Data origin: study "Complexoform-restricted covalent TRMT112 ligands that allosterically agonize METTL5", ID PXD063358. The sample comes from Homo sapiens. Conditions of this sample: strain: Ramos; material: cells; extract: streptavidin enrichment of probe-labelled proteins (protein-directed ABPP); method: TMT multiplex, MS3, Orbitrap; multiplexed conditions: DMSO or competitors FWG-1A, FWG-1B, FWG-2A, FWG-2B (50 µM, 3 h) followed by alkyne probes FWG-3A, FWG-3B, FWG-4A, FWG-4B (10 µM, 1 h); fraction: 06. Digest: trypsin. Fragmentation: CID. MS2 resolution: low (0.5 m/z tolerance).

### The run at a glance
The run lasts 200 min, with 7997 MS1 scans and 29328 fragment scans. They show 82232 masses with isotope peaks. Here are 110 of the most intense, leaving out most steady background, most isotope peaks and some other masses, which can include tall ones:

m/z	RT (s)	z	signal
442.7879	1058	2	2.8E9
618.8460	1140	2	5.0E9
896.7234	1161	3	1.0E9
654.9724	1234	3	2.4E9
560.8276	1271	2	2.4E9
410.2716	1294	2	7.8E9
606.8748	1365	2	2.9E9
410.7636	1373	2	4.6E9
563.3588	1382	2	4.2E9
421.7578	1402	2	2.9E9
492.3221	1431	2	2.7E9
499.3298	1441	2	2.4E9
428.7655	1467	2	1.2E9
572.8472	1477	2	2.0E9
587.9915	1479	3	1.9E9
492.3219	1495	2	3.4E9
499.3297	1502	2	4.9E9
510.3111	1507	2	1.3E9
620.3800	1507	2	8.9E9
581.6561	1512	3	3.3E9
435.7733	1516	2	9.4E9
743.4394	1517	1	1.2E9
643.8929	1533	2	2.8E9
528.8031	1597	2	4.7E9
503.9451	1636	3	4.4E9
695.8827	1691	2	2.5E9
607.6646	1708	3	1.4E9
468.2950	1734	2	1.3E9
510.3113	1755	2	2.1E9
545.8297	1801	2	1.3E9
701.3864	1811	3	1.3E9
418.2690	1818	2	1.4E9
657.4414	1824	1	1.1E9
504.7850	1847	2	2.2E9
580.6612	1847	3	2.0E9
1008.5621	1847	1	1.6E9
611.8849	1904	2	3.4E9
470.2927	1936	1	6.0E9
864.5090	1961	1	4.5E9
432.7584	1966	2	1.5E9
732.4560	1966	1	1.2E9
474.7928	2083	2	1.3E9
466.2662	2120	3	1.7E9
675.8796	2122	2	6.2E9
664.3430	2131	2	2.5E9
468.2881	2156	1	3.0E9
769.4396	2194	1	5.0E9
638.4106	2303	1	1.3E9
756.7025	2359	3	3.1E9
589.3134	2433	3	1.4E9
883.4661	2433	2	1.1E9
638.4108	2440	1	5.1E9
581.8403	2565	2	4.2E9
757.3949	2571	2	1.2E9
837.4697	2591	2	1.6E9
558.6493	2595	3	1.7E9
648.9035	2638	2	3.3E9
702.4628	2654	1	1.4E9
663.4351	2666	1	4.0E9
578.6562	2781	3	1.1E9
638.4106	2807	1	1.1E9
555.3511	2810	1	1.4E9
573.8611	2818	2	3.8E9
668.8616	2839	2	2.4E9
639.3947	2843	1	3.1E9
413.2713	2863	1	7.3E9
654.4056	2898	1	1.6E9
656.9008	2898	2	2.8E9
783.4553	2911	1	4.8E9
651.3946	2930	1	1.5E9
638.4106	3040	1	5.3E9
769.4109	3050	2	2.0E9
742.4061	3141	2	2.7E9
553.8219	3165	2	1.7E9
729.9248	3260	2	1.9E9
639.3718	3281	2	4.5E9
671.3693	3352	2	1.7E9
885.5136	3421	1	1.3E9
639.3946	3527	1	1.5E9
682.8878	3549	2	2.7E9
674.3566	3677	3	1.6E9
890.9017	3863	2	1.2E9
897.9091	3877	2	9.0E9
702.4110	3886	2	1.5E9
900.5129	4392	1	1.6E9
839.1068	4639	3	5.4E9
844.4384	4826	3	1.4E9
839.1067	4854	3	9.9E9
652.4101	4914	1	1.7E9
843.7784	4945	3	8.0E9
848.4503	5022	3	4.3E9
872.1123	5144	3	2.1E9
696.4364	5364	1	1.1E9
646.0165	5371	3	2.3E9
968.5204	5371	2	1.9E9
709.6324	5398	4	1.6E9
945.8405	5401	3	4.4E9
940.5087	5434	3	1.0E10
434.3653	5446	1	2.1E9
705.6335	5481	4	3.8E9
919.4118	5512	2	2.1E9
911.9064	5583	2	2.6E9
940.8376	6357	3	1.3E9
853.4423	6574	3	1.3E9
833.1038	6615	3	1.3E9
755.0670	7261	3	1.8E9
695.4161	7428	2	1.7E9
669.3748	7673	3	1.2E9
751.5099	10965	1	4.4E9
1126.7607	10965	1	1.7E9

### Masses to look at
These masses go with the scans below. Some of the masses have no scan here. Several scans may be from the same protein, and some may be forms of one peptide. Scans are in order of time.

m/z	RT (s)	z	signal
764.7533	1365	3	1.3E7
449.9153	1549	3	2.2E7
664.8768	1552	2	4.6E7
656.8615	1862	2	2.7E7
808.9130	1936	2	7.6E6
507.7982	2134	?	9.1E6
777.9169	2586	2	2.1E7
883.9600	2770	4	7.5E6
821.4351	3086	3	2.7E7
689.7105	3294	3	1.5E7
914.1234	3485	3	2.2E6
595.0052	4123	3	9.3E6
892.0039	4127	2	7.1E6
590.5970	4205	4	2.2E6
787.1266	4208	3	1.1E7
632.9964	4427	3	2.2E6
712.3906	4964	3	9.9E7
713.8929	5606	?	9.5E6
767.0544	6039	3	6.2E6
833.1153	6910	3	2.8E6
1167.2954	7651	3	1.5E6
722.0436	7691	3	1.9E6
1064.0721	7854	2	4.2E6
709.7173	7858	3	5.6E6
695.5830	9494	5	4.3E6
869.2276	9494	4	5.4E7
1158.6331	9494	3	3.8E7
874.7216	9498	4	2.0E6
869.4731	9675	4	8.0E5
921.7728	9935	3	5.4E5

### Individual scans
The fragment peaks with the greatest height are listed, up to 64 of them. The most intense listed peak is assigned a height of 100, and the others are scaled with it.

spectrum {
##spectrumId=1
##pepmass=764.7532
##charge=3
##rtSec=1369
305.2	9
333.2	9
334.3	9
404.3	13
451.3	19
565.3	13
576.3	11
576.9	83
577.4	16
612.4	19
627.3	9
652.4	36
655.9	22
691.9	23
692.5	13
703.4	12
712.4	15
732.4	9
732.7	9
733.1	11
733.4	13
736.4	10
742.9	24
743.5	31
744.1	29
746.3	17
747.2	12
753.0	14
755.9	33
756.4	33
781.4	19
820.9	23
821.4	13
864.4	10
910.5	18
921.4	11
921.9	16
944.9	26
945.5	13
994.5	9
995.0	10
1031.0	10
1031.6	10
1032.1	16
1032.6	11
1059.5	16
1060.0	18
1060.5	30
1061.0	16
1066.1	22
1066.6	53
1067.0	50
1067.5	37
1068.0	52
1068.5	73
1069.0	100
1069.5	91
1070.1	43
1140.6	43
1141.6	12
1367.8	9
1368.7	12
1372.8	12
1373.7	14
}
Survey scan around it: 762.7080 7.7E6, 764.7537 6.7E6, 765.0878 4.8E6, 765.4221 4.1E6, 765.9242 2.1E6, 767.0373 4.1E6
Fragment assignments:
451.3 y1 +K(tmtpro)
565.3 y2 +N
652.4 y3 +S
781.4 y4 +E
910.5 y5 +E
1140.6 y7 +TE
944.9 y11^2+
404.3 b1 +(tmtpro)-V
576.9 b5^2+
627.3 b6^2+ +T
691.9 b7^2+ +E
756.4 b8^2+ +E
820.9 b9^2+ +E
864.4 b10^2+ +S
921.9 b11^2+ +N
1141.6 y7 iso1
Sequence: (tmtpro)-VSK(tmtpro)NDTEEESNK(tmtpro)
How sure: 99%

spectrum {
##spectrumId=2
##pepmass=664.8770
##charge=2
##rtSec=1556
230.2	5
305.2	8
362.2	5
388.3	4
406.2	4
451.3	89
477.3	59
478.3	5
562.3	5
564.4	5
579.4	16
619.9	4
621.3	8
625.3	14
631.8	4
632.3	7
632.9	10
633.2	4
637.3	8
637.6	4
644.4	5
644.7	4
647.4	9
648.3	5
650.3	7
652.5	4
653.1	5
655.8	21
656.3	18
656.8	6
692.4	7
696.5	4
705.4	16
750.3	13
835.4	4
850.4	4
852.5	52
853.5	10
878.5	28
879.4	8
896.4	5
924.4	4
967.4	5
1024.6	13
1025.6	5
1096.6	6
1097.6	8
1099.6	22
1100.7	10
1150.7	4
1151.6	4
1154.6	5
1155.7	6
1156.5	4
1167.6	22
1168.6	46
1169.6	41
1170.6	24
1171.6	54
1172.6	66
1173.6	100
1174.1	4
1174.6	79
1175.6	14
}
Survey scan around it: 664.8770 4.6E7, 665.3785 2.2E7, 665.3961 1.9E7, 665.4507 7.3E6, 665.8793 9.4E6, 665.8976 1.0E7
Fragment assignments:
451.3 y1 +K(tmtpro)
692.4 y4 +PSG
852.5 y5 +C(cam)
406.2 b1 +(tmtpro)-T
477.3 b2 +A
637.3 b3 +C(cam)
878.5 b6 +PSG
835.4 y5-17
655.8 precursor-18^2+
478.3 b2 iso1
853.5 y5 iso1
879.4 b6 iso1
Sequence: (tmtpro)-TAC(cam)PSGK(tmtpro)
How sure: 80%

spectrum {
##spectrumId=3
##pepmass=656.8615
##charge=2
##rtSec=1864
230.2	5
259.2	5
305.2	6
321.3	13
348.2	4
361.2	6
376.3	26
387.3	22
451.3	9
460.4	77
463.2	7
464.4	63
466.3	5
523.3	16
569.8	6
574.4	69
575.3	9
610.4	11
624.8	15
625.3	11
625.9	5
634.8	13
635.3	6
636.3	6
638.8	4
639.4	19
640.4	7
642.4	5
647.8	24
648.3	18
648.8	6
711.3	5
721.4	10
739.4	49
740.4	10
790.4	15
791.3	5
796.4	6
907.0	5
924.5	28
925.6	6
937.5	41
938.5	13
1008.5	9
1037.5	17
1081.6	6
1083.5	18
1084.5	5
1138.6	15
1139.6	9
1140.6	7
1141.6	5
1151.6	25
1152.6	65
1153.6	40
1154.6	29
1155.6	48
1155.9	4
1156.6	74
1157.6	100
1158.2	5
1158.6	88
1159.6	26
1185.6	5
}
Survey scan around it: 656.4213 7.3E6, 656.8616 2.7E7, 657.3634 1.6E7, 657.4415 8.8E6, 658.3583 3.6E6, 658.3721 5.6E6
Fragment assignments:
574.4 y5
790.4 y7 +SE
937.5 y8 +F
376.3 b1 +(tmtpro)-A
523.3 b2 +F
610.4 b3 +S
739.4 b4 +E
796.4 b5 +G
924.5 b6 +Q
1037.5 b7 +I
1138.6 b8 +T
460.4 y8-18^2+
721.4 b4-18
348.2 a1
711.3 a4
647.8 precursor-18^2+
575.3 y5 iso1
740.4 b4 iso1
791.3 y7 iso1
925.6 b6 iso1
938.5 y8 iso1
1139.6 b8 iso1
Sequence: (tmtpro)-AFSEGQITR
How sure: 99%

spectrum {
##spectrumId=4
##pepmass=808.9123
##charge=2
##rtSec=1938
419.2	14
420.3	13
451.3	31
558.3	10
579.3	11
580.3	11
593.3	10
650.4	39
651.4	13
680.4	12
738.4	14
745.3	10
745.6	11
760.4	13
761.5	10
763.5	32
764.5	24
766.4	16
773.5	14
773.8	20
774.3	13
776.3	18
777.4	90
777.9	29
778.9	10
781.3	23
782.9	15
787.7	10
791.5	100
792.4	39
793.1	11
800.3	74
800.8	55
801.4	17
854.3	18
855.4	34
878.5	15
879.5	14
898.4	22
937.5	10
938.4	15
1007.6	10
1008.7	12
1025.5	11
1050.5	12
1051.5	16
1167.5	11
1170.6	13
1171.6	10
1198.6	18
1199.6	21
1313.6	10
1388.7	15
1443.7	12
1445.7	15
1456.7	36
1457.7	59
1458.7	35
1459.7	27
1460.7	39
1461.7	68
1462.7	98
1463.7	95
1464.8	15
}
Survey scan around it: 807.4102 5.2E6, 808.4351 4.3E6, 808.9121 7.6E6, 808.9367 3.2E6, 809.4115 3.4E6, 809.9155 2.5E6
Fragment assignments:
1198.6 y11
419.2 b1 +(tmtpro)-N
593.3 b3 +SS
1050.5 b7
1007.6 y9-17
791.5 b5-18
781.3 a5
680.4 b4 or y6
937.5 y8 or b6
800.3 precursor-18^2+
800.8 precursor-17^2+
792.4 b5-18 iso1
Sequence: (tmtpro)-NSSSEQLFSSAR
How sure: 90%

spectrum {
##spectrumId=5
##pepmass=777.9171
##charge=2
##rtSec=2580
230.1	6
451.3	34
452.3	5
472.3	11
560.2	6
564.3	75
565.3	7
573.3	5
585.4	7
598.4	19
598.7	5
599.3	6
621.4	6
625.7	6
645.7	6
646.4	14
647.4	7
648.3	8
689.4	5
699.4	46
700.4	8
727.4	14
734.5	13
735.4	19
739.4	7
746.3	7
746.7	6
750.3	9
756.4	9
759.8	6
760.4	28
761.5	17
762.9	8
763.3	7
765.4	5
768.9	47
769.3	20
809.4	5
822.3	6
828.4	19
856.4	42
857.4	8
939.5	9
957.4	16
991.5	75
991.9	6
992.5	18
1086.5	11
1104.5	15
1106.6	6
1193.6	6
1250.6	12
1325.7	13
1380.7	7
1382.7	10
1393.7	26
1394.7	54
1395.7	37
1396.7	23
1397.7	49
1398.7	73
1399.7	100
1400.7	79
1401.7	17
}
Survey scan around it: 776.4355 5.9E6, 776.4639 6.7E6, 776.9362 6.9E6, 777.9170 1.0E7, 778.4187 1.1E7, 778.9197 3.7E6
Fragment assignments:
451.3 y1 +K(tmtpro)
598.4 y2 +F
699.4 y3 +T
828.4 y4 +E
991.5 y5 +Y
1106.6 y6 +D
1193.6 y7 +S
564.3 b3 +(tmtpro)-GSD
727.4 b4 +Y
856.4 b5 +E
957.4 b6 +T
1104.5 b7 +F
939.5 b6-18
1086.5 b7-18
768.9 precursor-18^2+
452.3 y1 iso1
565.3 b3 iso1
700.4 y3 iso1
857.4 b5 iso1
Sequence: (tmtpro)-GSDYETFK(tmtpro)
How sure: 99%

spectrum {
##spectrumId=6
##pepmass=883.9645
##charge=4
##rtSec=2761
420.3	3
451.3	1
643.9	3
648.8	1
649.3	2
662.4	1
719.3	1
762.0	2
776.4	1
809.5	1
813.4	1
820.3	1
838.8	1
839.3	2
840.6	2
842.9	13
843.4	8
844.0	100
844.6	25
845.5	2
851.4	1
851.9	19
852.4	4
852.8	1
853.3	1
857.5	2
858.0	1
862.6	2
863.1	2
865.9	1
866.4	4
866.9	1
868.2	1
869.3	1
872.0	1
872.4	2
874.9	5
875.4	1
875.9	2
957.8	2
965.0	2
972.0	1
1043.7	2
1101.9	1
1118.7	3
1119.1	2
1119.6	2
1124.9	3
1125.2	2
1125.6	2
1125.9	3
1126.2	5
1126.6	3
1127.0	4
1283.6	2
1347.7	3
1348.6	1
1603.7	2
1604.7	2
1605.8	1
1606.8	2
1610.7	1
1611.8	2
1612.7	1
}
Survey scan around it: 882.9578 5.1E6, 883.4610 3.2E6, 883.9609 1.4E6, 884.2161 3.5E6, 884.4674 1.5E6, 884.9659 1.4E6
Fragment assignments:
1118.7 y17^2+
1124.9 b4
Sequence: (tmtpro)-K(tmtpro)QVC(cam)GDSIK(tmtpro)PEETEQEVAADETR with an M+1 precursor
How sure: 50%

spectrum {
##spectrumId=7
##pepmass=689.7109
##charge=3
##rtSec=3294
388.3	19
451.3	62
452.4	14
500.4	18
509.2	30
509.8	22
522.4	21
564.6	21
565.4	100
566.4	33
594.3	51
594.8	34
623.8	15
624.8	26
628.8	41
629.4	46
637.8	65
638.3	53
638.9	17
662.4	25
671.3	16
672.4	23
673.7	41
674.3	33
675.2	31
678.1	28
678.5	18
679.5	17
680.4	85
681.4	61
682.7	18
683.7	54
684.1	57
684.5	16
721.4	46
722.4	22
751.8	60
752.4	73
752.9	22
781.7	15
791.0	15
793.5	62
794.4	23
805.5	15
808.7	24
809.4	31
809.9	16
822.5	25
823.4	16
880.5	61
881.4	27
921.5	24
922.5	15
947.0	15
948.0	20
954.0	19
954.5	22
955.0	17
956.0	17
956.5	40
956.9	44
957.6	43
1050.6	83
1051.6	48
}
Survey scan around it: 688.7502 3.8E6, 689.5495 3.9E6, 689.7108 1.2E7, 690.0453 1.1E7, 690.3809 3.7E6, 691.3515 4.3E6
Fragment assignments:
451.3 y1 +K(tmtpro)
565.4 y2 +N
680.4 y3 +D
793.5 y4 +L
880.5 y5 +S
509.2 y6^2+ +H
673.7 y9^2+ +TVE
721.4 b4
822.5 b5 +T
921.5 b6 +V
1050.6 b7 +E
594.3 b8^2+ +H
637.8 b9^2+ +S
752.4 b11^2+ +LD
683.7 precursor-18^3+
452.4 y1 iso1
566.4 y2 iso1
722.4 b4 iso1
794.4 y4 iso1
823.4 b5 iso1
881.4 y5 iso1
922.5 b6 iso1
1051.6 b7 iso1
Sequence: (tmtpro)-LSTDTVEHSLDNK(tmtpro)
How sure: 99%

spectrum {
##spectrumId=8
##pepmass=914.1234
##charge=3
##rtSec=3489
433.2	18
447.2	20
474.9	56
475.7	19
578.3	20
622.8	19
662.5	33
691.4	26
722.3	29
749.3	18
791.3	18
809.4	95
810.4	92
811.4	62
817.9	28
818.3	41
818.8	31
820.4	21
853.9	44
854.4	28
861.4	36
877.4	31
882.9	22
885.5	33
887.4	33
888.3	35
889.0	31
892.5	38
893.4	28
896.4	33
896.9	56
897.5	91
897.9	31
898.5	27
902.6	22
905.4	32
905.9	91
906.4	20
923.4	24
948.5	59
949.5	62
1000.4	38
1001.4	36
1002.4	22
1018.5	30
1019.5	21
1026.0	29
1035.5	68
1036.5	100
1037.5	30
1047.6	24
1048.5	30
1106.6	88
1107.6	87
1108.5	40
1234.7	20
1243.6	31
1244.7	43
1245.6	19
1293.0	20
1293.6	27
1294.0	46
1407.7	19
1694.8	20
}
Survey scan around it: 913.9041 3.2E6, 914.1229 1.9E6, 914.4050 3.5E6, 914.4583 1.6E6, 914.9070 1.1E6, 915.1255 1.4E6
Fragment assignments:
578.3 y5
691.4 y6 +L
820.4 y7 +E
1035.5 y10 +SGA
1106.6 y11 +A
1243.6 y12 +H
818.8 y15^2+ +ETY
662.5 b4
877.4 b6 +SQ
1047.6 b8 +AV
817.9 b13^2+
853.9 b14^2+ +A
1026.0 b18^2+
923.4 y18-18^2+
433.2 b1 or y3-17
474.9 y9^2+ or b7^2+
749.3 b5 or b12^2+
896.9 y17^2+ or b15^2+
948.5 y9 or b7
Sequence: (tmtpro)-QASASQAVGETYHASGAELAGFQR
How sure: 99%

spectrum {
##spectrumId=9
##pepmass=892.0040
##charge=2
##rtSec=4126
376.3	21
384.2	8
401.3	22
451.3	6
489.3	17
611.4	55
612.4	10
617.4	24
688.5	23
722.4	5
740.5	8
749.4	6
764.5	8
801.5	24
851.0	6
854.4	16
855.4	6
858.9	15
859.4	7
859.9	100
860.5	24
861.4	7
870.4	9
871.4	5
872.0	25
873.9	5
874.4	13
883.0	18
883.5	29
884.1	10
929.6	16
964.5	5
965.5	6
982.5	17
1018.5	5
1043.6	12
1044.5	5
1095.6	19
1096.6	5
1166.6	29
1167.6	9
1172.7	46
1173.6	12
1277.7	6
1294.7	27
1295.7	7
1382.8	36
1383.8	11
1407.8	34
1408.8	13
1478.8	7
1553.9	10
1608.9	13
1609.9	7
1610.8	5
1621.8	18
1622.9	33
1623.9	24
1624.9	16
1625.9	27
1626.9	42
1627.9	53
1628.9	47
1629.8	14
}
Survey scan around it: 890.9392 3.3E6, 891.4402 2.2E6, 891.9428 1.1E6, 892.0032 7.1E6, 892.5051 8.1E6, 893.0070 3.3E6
Fragment assignments:
401.3 y3 +PER
611.4 y5 +PI
740.5 y6 +E
854.4 y7 +N
982.5 y8 +Q
1095.6 y9 +L
1166.6 y10 +A
1294.7 y11 +Q
1407.8 y12 +L
376.3 b1 +(tmtpro)-A
489.3 b2 +L
617.4 b3 +Q
688.5 b4 +A
801.5 b5 +L
929.6 b6 +Q
1043.6 b7 +N
1172.7 b8 +E
1382.8 b10 +PI
1608.9 b12 +PE
384.2 y3-17
722.4 y6-18
964.5 y8-18
965.5 y8-17
1277.7 y11-17
883.0 precursor-18^2+
612.4 y5 iso1
855.4 y7 iso1
1044.5 b7 iso1
1096.6 y9 iso1
1167.6 y10 iso1
1173.6 b8 iso1
1295.7 y11 iso1
1383.8 b10 iso1
1408.8 y12 iso1
1609.9 b12 iso1
Sequence: (tmtpro)-ALQALQNEPIPER
How sure: 99%

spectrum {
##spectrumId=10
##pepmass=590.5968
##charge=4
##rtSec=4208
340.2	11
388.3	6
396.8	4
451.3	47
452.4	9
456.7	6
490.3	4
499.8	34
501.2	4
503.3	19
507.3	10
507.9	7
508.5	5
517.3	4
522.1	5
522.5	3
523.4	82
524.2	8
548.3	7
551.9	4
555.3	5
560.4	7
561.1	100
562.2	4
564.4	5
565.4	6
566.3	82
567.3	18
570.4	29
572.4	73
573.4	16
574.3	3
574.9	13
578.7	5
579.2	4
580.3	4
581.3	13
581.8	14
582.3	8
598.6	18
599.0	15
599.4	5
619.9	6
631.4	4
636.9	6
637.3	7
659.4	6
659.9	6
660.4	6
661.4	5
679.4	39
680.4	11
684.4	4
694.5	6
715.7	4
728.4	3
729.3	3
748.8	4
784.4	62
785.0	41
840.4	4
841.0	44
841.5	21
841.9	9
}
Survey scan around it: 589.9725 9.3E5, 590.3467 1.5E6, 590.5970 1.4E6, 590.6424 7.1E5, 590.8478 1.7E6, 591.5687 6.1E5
Fragment assignments:
451.3 y1 +K(tmtpro)
566.3 y2 +D
679.4 y3 +I
340.2 y3^2+
561.1 y7^2+
507.3 b3^2+ +(tmtpro)-EK(tmtpro)F
784.4 b8^2+
841.0 b9^2+ +I
452.4 y1 iso1
567.3 y2 iso1
680.4 y3 iso1
Sequence: (tmtpro)-EK(tmtpro)FPQEEAIIDK(tmtpro)
How sure: 99%

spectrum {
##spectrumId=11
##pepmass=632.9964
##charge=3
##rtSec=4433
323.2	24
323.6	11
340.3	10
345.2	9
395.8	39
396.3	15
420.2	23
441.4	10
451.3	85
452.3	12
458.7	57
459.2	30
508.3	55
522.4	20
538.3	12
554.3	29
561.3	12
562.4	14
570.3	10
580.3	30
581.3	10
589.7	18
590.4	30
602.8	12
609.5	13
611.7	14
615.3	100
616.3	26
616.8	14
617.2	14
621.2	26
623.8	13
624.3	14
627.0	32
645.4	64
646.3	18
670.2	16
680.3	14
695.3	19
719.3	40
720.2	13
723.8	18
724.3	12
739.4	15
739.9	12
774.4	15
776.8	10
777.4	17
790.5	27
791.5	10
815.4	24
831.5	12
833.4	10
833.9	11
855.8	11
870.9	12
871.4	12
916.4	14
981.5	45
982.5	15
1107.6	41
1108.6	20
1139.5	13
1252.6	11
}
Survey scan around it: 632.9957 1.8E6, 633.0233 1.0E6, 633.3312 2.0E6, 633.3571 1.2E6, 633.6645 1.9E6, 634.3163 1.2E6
Fragment assignments:
345.2 y3 +IGR
508.3 y4 +Y
645.4 y5 +H
323.2 y5^2+
815.4 y7 +GI
916.4 y8 +T
458.7 y8^2+
589.7 y10^2+ +FD
739.4 y13^2+ +GLE
420.2 b1 +(tmtpro)-N(deam)
590.4 b3 +GL
719.3 b4 +E
981.5 b6 +FD
1139.5 b8 +TG
570.3 b8^2+
1252.6 b9 +I
695.3 b10^2+ +H
777.4 b11^2+ +Y
833.4 b12^2+ +I
561.3 b8-18^2+
562.4 a3
646.3 y5 iso1
720.2 b4 iso1
982.5 b6 iso1
Sequence: (tmtpro)-N(deam)GLEFDTGIHYIGR
How sure: 99%

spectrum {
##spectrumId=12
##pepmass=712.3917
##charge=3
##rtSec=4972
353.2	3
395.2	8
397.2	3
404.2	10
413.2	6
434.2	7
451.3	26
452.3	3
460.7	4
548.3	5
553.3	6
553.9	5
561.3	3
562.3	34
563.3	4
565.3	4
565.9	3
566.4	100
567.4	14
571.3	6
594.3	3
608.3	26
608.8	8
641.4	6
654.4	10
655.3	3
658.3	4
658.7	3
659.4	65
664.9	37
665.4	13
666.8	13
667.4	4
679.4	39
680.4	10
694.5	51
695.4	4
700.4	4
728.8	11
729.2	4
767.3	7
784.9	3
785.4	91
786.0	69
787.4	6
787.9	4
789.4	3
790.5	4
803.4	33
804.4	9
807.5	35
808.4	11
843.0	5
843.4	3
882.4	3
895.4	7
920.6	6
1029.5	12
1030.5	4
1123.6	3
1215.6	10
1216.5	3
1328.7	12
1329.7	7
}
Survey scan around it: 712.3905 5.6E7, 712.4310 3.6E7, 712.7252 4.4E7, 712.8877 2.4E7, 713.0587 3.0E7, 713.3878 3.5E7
Fragment assignments:
451.3 y1 +K(tmtpro)
728.8 y10^2+
679.4 b9^2+
786.0 y11^2+ or b11^2+
Sequence: (tmtpro)-FLDEVQAYSNVNK(tmtpro)
How sure: 45%
Not ruled out: (tmtpro)-AVNEAGVGEPVELDK(tmtpro) (30%)
The fragments do not clearly separate these candidates.

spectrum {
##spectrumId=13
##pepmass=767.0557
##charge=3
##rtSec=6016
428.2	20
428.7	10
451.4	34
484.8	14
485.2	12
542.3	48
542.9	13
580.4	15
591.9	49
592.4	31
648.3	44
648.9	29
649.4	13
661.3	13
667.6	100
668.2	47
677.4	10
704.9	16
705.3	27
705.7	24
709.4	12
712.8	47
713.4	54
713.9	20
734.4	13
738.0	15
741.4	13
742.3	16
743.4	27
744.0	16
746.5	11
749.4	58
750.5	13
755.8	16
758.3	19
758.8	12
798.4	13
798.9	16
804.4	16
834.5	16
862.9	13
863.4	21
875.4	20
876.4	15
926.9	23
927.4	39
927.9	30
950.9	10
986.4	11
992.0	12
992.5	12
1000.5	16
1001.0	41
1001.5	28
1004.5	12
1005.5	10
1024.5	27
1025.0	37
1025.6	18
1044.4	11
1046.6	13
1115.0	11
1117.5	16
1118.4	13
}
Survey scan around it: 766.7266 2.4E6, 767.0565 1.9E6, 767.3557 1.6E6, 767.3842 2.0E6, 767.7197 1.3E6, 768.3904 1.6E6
Fragment assignments: no assignments
Sequence: no reliable match

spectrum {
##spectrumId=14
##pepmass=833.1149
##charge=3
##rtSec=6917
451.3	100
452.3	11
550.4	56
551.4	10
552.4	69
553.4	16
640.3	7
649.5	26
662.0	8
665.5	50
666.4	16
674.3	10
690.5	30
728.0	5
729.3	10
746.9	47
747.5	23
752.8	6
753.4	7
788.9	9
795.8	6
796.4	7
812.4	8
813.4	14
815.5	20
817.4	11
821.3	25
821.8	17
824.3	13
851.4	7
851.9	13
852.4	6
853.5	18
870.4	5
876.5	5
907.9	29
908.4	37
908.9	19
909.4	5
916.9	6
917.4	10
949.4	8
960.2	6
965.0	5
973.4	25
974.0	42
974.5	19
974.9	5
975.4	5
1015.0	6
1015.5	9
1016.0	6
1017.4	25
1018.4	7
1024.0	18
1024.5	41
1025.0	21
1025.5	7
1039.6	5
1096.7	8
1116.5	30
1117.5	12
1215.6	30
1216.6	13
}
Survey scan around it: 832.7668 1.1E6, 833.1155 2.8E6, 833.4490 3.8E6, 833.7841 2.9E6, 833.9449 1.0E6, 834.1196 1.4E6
Fragment assignments:
451.3 y1 +K(tmtpro)
552.4 y2 +T
665.5 y3 +I
729.3 b6
949.4 b8 +GY
752.8 b13^2+
788.9 b14^2+ +A
817.4 b15^2+ +G
917.4 b17^2+ +SL
974.0 b18^2+ +I
1024.5 b19^2+ +T
851.4 b16-18^2+
907.9 b17-18^2+
1015.0 b19-18^2+
452.3 y1 iso1
553.4 y2 iso1
666.4 y3 iso1
Sequence: ELEDLEGYQNTIVAGSLITK(tmtpro)
How sure: 80%

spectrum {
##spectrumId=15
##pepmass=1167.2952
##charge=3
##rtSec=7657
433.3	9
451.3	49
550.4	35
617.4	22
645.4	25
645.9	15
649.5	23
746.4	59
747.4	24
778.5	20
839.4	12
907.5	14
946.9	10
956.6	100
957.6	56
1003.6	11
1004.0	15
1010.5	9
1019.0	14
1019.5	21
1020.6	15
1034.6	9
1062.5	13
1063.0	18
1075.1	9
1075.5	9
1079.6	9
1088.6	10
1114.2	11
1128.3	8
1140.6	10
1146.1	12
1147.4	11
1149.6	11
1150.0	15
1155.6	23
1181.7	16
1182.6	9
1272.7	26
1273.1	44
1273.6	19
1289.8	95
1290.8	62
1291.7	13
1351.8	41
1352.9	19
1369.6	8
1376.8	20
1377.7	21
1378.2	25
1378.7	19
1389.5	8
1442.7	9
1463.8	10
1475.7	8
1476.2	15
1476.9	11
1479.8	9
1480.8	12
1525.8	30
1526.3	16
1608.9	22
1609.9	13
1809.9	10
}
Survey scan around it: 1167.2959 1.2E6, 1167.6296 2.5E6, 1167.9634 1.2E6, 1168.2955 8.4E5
Fragment assignments:
451.3 y1 +K(tmtpro)
550.4 y2 +V
649.5 y3 +V
778.5 y4 +E
907.5 y5 +E
1020.6 y6 +L
1289.8 y9 +PGD
645.4 y9^2+
1376.8 y10 +S
1463.8 y11 +S
946.9 y15^2+
1075.1 y17^2+ +QE
1273.1 y21^2+
1378.2 y23^2+ +PL
1442.7 y24^2+ +E
433.3 b1 +(tmtpro)-Q
617.4 b3 +AL
746.4 b4 +E
956.6 b6 +PL
1181.7 b8 +PQ
1351.8 b10 +GI
1479.8 b11 +Q
1608.9 b12 +E
1019.5 b16^2+
1062.5 b17^2+ +S
1475.7 b25^2+
747.4 b4 iso1
957.6 b6 iso1
1182.6 b8 iso1
1290.8 y9 iso1
1352.9 b10 iso1
1609.9 b12 iso1
Sequence: (tmtpro)-QALEPLPQGIQESLNNSSPGDLEEVVK(tmtpro)
How sure: 99%

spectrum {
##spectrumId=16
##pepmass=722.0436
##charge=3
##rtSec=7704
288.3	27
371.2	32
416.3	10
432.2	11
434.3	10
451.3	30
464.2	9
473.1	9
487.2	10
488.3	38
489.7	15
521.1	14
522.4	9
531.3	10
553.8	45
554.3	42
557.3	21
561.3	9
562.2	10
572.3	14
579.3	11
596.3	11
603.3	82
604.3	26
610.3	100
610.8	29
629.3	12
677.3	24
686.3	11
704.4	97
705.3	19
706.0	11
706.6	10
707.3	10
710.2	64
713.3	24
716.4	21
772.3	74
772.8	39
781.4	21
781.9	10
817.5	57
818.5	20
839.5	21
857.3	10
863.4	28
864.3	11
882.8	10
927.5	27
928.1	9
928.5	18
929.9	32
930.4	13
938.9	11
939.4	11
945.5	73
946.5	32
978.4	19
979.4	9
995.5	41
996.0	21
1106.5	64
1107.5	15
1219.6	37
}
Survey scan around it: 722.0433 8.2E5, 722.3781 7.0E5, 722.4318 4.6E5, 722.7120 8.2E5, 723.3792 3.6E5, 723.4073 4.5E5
Fragment assignments:
288.3 y2 +LR
488.3 y4 +SL
603.3 y5 +D
716.4 y6 +I
817.5 y7 +T
945.5 y8 +Q
473.1 y8^2+
434.3 b1 +(tmtpro)-E
562.2 b2 +Q
677.3 b3 +D
863.4 b4 +W
978.4 b5 +D
1106.5 b6 +Q
1219.6 b7 +I
610.3 b7^2+
781.4 b10^2+ +QTI
938.9 b13^2+ +DSL
995.5 b14^2+ +L
927.5 y8-18
772.3 b10-18^2+
929.9 b13-18^2+
604.3 y5 iso1
818.5 y7 iso1
864.3 b4 iso1
946.5 y8 iso1
979.4 b5 iso1
1107.5 b6 iso1
Sequence: (tmtpro)-EQDWDQIQTIDSLLR
How sure: 99%

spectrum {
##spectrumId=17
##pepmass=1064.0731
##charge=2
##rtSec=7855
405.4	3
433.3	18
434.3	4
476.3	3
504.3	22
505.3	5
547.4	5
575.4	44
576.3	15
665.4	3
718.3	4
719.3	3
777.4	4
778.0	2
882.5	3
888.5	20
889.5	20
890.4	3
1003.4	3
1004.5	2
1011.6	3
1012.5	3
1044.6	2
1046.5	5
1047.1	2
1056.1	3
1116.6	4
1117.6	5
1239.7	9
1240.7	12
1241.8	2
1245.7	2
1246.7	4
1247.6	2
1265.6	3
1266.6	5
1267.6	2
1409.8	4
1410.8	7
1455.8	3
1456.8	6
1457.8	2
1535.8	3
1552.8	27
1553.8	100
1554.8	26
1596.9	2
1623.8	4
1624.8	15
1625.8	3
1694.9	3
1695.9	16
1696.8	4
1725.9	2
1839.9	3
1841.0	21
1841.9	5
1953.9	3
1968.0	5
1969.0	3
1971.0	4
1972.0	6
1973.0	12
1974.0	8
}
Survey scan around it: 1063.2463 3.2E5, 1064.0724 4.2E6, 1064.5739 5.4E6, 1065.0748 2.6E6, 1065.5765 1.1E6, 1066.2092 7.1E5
Fragment assignments:
718.3 y5
888.5 y7 +AV
1003.4 y8 +D
1116.6 y9 +L
1245.7 y10 +E
1455.8 y12 +PI
1552.8 y13 +P
1623.8 y14 +A
1694.9 y15 +A
433.3 b1 +(tmtpro)-Q
504.3 b2 +A
575.4 b3 +A
882.5 b6 +PPI
1011.6 b7 +E
1239.7 b9 +LD
1409.8 b11 +AV
1839.9 b14 +WED
1535.8 y13-17
405.4 a1
476.3 a2
547.4 a3
434.3 b1 iso1
505.3 b2 iso1
576.3 b3 iso1
Sequence: (tmtpro)-QAAPPIELDAVWEDIR
How sure: 99%

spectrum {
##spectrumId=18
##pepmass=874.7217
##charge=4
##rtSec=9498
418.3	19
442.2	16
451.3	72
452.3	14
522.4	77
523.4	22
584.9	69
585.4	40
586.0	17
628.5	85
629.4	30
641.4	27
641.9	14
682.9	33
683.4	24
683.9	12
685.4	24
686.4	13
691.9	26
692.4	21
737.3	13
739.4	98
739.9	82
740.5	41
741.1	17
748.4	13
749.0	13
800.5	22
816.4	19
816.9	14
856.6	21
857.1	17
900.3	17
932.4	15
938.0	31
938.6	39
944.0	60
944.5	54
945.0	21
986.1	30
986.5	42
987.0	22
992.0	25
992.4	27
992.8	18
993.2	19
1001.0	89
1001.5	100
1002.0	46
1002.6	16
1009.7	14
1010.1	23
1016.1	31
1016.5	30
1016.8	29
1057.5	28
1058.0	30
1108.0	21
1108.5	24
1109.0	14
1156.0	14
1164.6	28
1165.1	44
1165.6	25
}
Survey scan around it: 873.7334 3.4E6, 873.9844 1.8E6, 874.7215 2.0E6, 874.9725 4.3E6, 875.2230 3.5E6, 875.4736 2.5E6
Fragment assignments:
451.3 y1 +K(tmtpro)
522.4 y2 +A
685.4 y3 +Y
800.5 y4 +D
944.0 y14^2+
1001.5 y15^2+ +N
1058.0 y16^2+ +I
1108.0 y17^2+ +T
1165.1 y18^2+ +I
418.3 b1 +(tmtpro)-L
628.5 b3 +PI
986.5 b15^2+
452.3 y1 iso1
523.4 y2 iso1
629.4 b3 iso1
686.4 y3 iso1
Sequence: (tmtpro)-LPIPESQVITINPELPVEEAAEDYAK(tmtpro) + a sodium ion in place of a proton (+21.982 Da) (site open)
How sure: 40%

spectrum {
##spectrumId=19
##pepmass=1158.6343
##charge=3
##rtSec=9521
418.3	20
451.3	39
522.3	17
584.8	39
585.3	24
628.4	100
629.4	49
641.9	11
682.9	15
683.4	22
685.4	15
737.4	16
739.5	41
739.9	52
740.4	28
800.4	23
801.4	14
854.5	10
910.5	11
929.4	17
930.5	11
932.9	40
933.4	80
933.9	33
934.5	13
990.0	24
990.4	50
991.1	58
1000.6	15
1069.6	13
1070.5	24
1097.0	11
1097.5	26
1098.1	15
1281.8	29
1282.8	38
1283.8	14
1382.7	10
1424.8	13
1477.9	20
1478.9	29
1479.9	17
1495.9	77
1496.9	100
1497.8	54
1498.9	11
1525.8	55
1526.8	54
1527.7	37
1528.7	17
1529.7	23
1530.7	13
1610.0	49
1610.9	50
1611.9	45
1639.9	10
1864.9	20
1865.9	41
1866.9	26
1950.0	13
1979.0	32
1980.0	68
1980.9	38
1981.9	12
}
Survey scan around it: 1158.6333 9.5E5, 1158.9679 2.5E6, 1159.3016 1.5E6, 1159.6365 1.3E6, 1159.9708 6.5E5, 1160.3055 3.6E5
Fragment assignments:
451.3 y1 +K(tmtpro)
522.3 y2 +A
685.4 y3 +Y
800.4 y4 +D
929.4 y5 +E
1000.6 y6 +A
1525.8 y11
1864.9 y14 +PEL
933.4 y14^2+
1979.0 y15 +N
990.4 y15^2+
1097.5 y17^2+ +TI
418.3 b1 +(tmtpro)-L
628.4 b3 +PI
1069.6 b7
584.8 b8^2+ +V
1281.8 b9 +I
1382.7 b10 +T
1495.9 b11 +I
1610.0 b12 +N
1477.9 b11-18
1478.9 b11-17
854.5 b5 or b13^2+
629.4 b3 iso1
801.4 y4 iso1
930.5 y5 iso1
1479.9 b11-17 iso1
1526.8 y11 iso1
1610.9 b12 iso1
Sequence: (tmtpro)-LPIPESQVITINPELPVEEAAEDYAK(tmtpro)
How sure: 99%

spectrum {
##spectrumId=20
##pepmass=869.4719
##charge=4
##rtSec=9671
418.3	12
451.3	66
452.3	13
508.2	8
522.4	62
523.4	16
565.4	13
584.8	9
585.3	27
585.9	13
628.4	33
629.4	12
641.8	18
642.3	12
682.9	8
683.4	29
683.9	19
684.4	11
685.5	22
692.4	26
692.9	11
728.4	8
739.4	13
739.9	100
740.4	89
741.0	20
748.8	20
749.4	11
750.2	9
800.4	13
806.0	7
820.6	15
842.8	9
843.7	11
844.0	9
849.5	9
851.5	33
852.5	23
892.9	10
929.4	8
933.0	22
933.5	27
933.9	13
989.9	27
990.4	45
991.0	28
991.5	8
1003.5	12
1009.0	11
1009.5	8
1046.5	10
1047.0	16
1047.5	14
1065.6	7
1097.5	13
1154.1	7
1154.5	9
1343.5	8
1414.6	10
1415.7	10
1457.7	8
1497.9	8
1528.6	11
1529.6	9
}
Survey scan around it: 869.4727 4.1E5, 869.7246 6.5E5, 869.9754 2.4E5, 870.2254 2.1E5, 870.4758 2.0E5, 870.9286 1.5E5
Relative to scan 19, this peptide measures about 0.98 Da heavier. Recurring here: scan 19's y1, y2, y3, y4, y5, y14^2+, y15^2+ and y17^2+.
Fragment assignments:
451.3 y1 +K(tmtpro)
522.4 y2 +A
685.5 y3 +Y
800.4 y4 +D
929.4 y5 +E
933.5 y14^2+
990.4 y15^2+ +N
1047.0 y16^2+ +I
1097.5 y17^2+ +T
1154.1 y18^2+ +I
418.3 b1 +(tmtpro)-L
628.4 b3 +PI
806.0 b12^2+
452.3 y1 iso1
523.4 y2 iso1
629.4 b3 iso1
Sequence: (tmtpro)-LPIPESQ(deam)VITINPELPVEEAAEDYAK(tmtpro)
How sure: 70%
Not ruled out: (tmtpro)-LPIPESQVITIN(deam)PELPVEEAAEDYAK(tmtpro) (10%)
Positional isomers that this scan does not fully resolve.

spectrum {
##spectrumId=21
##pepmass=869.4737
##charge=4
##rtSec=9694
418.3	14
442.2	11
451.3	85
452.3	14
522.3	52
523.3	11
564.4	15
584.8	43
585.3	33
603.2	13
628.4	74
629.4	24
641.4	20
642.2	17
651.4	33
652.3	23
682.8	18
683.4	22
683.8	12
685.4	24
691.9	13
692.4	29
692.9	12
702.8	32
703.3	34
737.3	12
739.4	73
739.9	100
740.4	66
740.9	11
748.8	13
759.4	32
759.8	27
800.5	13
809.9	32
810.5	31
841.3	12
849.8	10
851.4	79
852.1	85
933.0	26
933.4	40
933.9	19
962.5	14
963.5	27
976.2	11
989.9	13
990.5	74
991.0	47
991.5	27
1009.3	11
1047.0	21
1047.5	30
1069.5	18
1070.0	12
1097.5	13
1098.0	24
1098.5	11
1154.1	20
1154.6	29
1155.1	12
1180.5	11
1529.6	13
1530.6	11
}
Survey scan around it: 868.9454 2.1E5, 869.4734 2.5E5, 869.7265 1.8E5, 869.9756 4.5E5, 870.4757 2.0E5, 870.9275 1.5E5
Against scan 19, this peptide measures about 0.98 Da heavier. The peaks in common include that scan's b3, b7, y1, y2, y3, y4, y14^2+ and y15^2+.
Fragment assignments:
451.3 y1 +K(tmtpro)
522.3 y2 +A
685.4 y3 +Y
800.5 y4 +D
933.4 y14^2+
990.5 y15^2+ +N(deam)
1047.0 y16^2+ +I
1098.0 y17^2+ +T
1154.6 y18^2+ +I
1529.6 y25^2+
418.3 b1 +(tmtpro)-L
628.4 b3 +PI
1069.5 b7
452.3 y1 iso1
523.3 y2 iso1
629.4 b3 iso1
Sequence: (tmtpro)-LPIPESQVITIN(deam)PELPVEEAAEDYAK(tmtpro)
How sure: 65%

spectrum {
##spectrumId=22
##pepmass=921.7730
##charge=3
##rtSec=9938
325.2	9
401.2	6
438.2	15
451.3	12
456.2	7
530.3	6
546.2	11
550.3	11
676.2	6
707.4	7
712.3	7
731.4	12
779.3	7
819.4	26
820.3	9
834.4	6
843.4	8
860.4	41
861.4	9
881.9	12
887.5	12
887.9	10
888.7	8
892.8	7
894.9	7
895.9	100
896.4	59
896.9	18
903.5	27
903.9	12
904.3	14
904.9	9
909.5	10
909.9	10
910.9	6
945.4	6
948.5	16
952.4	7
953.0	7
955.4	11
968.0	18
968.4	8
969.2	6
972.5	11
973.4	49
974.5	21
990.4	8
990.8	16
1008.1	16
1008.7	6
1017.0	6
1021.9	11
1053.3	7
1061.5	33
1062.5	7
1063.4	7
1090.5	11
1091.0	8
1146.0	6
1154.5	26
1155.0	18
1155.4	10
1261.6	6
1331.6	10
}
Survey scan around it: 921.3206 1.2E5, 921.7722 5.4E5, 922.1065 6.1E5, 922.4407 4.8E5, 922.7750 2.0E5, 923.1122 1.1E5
Fragment assignments:
546.2 y4
819.4 y6 +C(cam)L
948.5 y7 +E
1061.5 y8 +L
895.9 y15^2+
953.0 y16^2+ +I
1017.0 y17^2+ +E
1090.5 y18^2+ +M(ox)
1154.5 y19^2+ +Q
456.2 b4
731.4 b6 +QM(ox)
860.4 b7 +E
973.4 b8 +I
1331.6 b11 +PNF
1008.1 y17-18^2+
325.2 b3-18
438.2 b4-18
955.4 b8-18
945.4 a8
820.3 y6 iso1
861.4 b7 iso1
974.5 b8 iso1
1062.5 y8 iso1
Sequence: (ac)-AQTLQM(ox)EIPNFGNSILEC(cam)LNEQR
How sure: 99%

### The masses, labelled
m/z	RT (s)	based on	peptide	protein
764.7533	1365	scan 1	(tmtpro)-VSK(tmtpro)NDTEEESNK(tmtpro)	VEZT
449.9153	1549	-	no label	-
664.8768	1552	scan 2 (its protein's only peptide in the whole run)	(tmtpro)-TAC(cam)PSGK(tmtpro) (uncertain)	MSLN, if the peptide is right (rests on one peptide)
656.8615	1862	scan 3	(tmtpro)-AFSEGQITR	CDCA7L
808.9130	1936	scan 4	(tmtpro)-NSSSEQLFSSAR	CDCA7L
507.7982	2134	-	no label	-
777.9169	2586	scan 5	(tmtpro)-GSDYETFK(tmtpro)	RETSAT
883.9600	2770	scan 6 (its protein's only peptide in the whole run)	(tmtpro)-K(tmtpro)QVC(cam)GDSIK(tmtpro)PEETEQEVAADETR with an M+1 precursor (uncertain)	TOE1, if the peptide is right (rests on one peptide)
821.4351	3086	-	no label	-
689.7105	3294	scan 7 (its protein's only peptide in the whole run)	(tmtpro)-LSTDTVEHSLDNK(tmtpro)	CASP2 (rests on one peptide)
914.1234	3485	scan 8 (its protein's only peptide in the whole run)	(tmtpro)-QASASQAVGETYHASGAELAGFQR	SREBF2 (rests on one peptide)
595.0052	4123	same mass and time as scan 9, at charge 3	(tmtpro)-ALQALQNEPIPER	STAU2
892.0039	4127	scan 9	(tmtpro)-ALQALQNEPIPER	STAU2
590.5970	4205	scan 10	(tmtpro)-EK(tmtpro)FPQEEAIIDK(tmtpro)	RETSAT
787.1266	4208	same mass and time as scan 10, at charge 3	(tmtpro)-EK(tmtpro)FPQEEAIIDK(tmtpro)	RETSAT
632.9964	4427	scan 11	(tmtpro)-N(deam)GLEFDTGIHYIGR	RETSAT
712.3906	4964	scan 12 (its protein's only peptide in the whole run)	(tmtpro)-FLDEVQAYSNVNK(tmtpro) (only a guess)	ARHGAP22, if the peptide is right (rests on one peptide)
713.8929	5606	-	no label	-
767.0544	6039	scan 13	no label	-
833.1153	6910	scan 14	ELEDLEGYQNTIVAGSLITK(tmtpro) (uncertain)	PRPF40A, if the peptide is right
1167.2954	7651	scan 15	(tmtpro)-QALEPLPQGIQESLNNSSPGDLEEVVK(tmtpro)	YY1AP1
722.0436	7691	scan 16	(tmtpro)-EQDWDQIQTIDSLLR	AMMECR1L
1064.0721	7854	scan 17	(tmtpro)-QAAPPIELDAVWEDIR	PRPF40A
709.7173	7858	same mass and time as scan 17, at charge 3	(tmtpro)-QAAPPIELDAVWEDIR	PRPF40A
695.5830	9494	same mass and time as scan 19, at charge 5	(tmtpro)-LPIPESQVITINPELPVEEAAEDYAK(tmtpro)	PGLS
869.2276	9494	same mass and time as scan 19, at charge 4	(tmtpro)-LPIPESQVITINPELPVEEAAEDYAK(tmtpro)	PGLS
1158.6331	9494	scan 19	(tmtpro)-LPIPESQVITINPELPVEEAAEDYAK(tmtpro)	PGLS
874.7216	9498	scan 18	(tmtpro)-LPIPESQVITINPELPVEEAAEDYAK(tmtpro), carrying a sodium ion in place of a proton (+21.982 Da) at an undetermined site (only a guess)	PGLS, if the peptide is right
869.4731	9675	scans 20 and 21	(tmtpro)-LPIPESQ(deam)VITINPELPVEEAAEDYAK(tmtpro) (uncertain)	PGLS, if the peptide is right
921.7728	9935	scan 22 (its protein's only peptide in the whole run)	(ac)-AQTLQM(ox)EIPNFGNSILEC(cam)LNEQR	NACC1 (rests on one peptide)

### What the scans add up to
- Scans 3 and 4: 2 peptides of Cell division cycle-associated 7-like protein (CDCA7L, Q96GN5). These scans cover residues 160-171 and 259-267 of its 454 residues.
- Scans 5, 10 and 11: 3 peptides of All-trans-retinol 13,14-reductase (RETSAT, Q6NUM9). These scans cover residues 112-125, 182-193 and 483-490 of its 610 residues.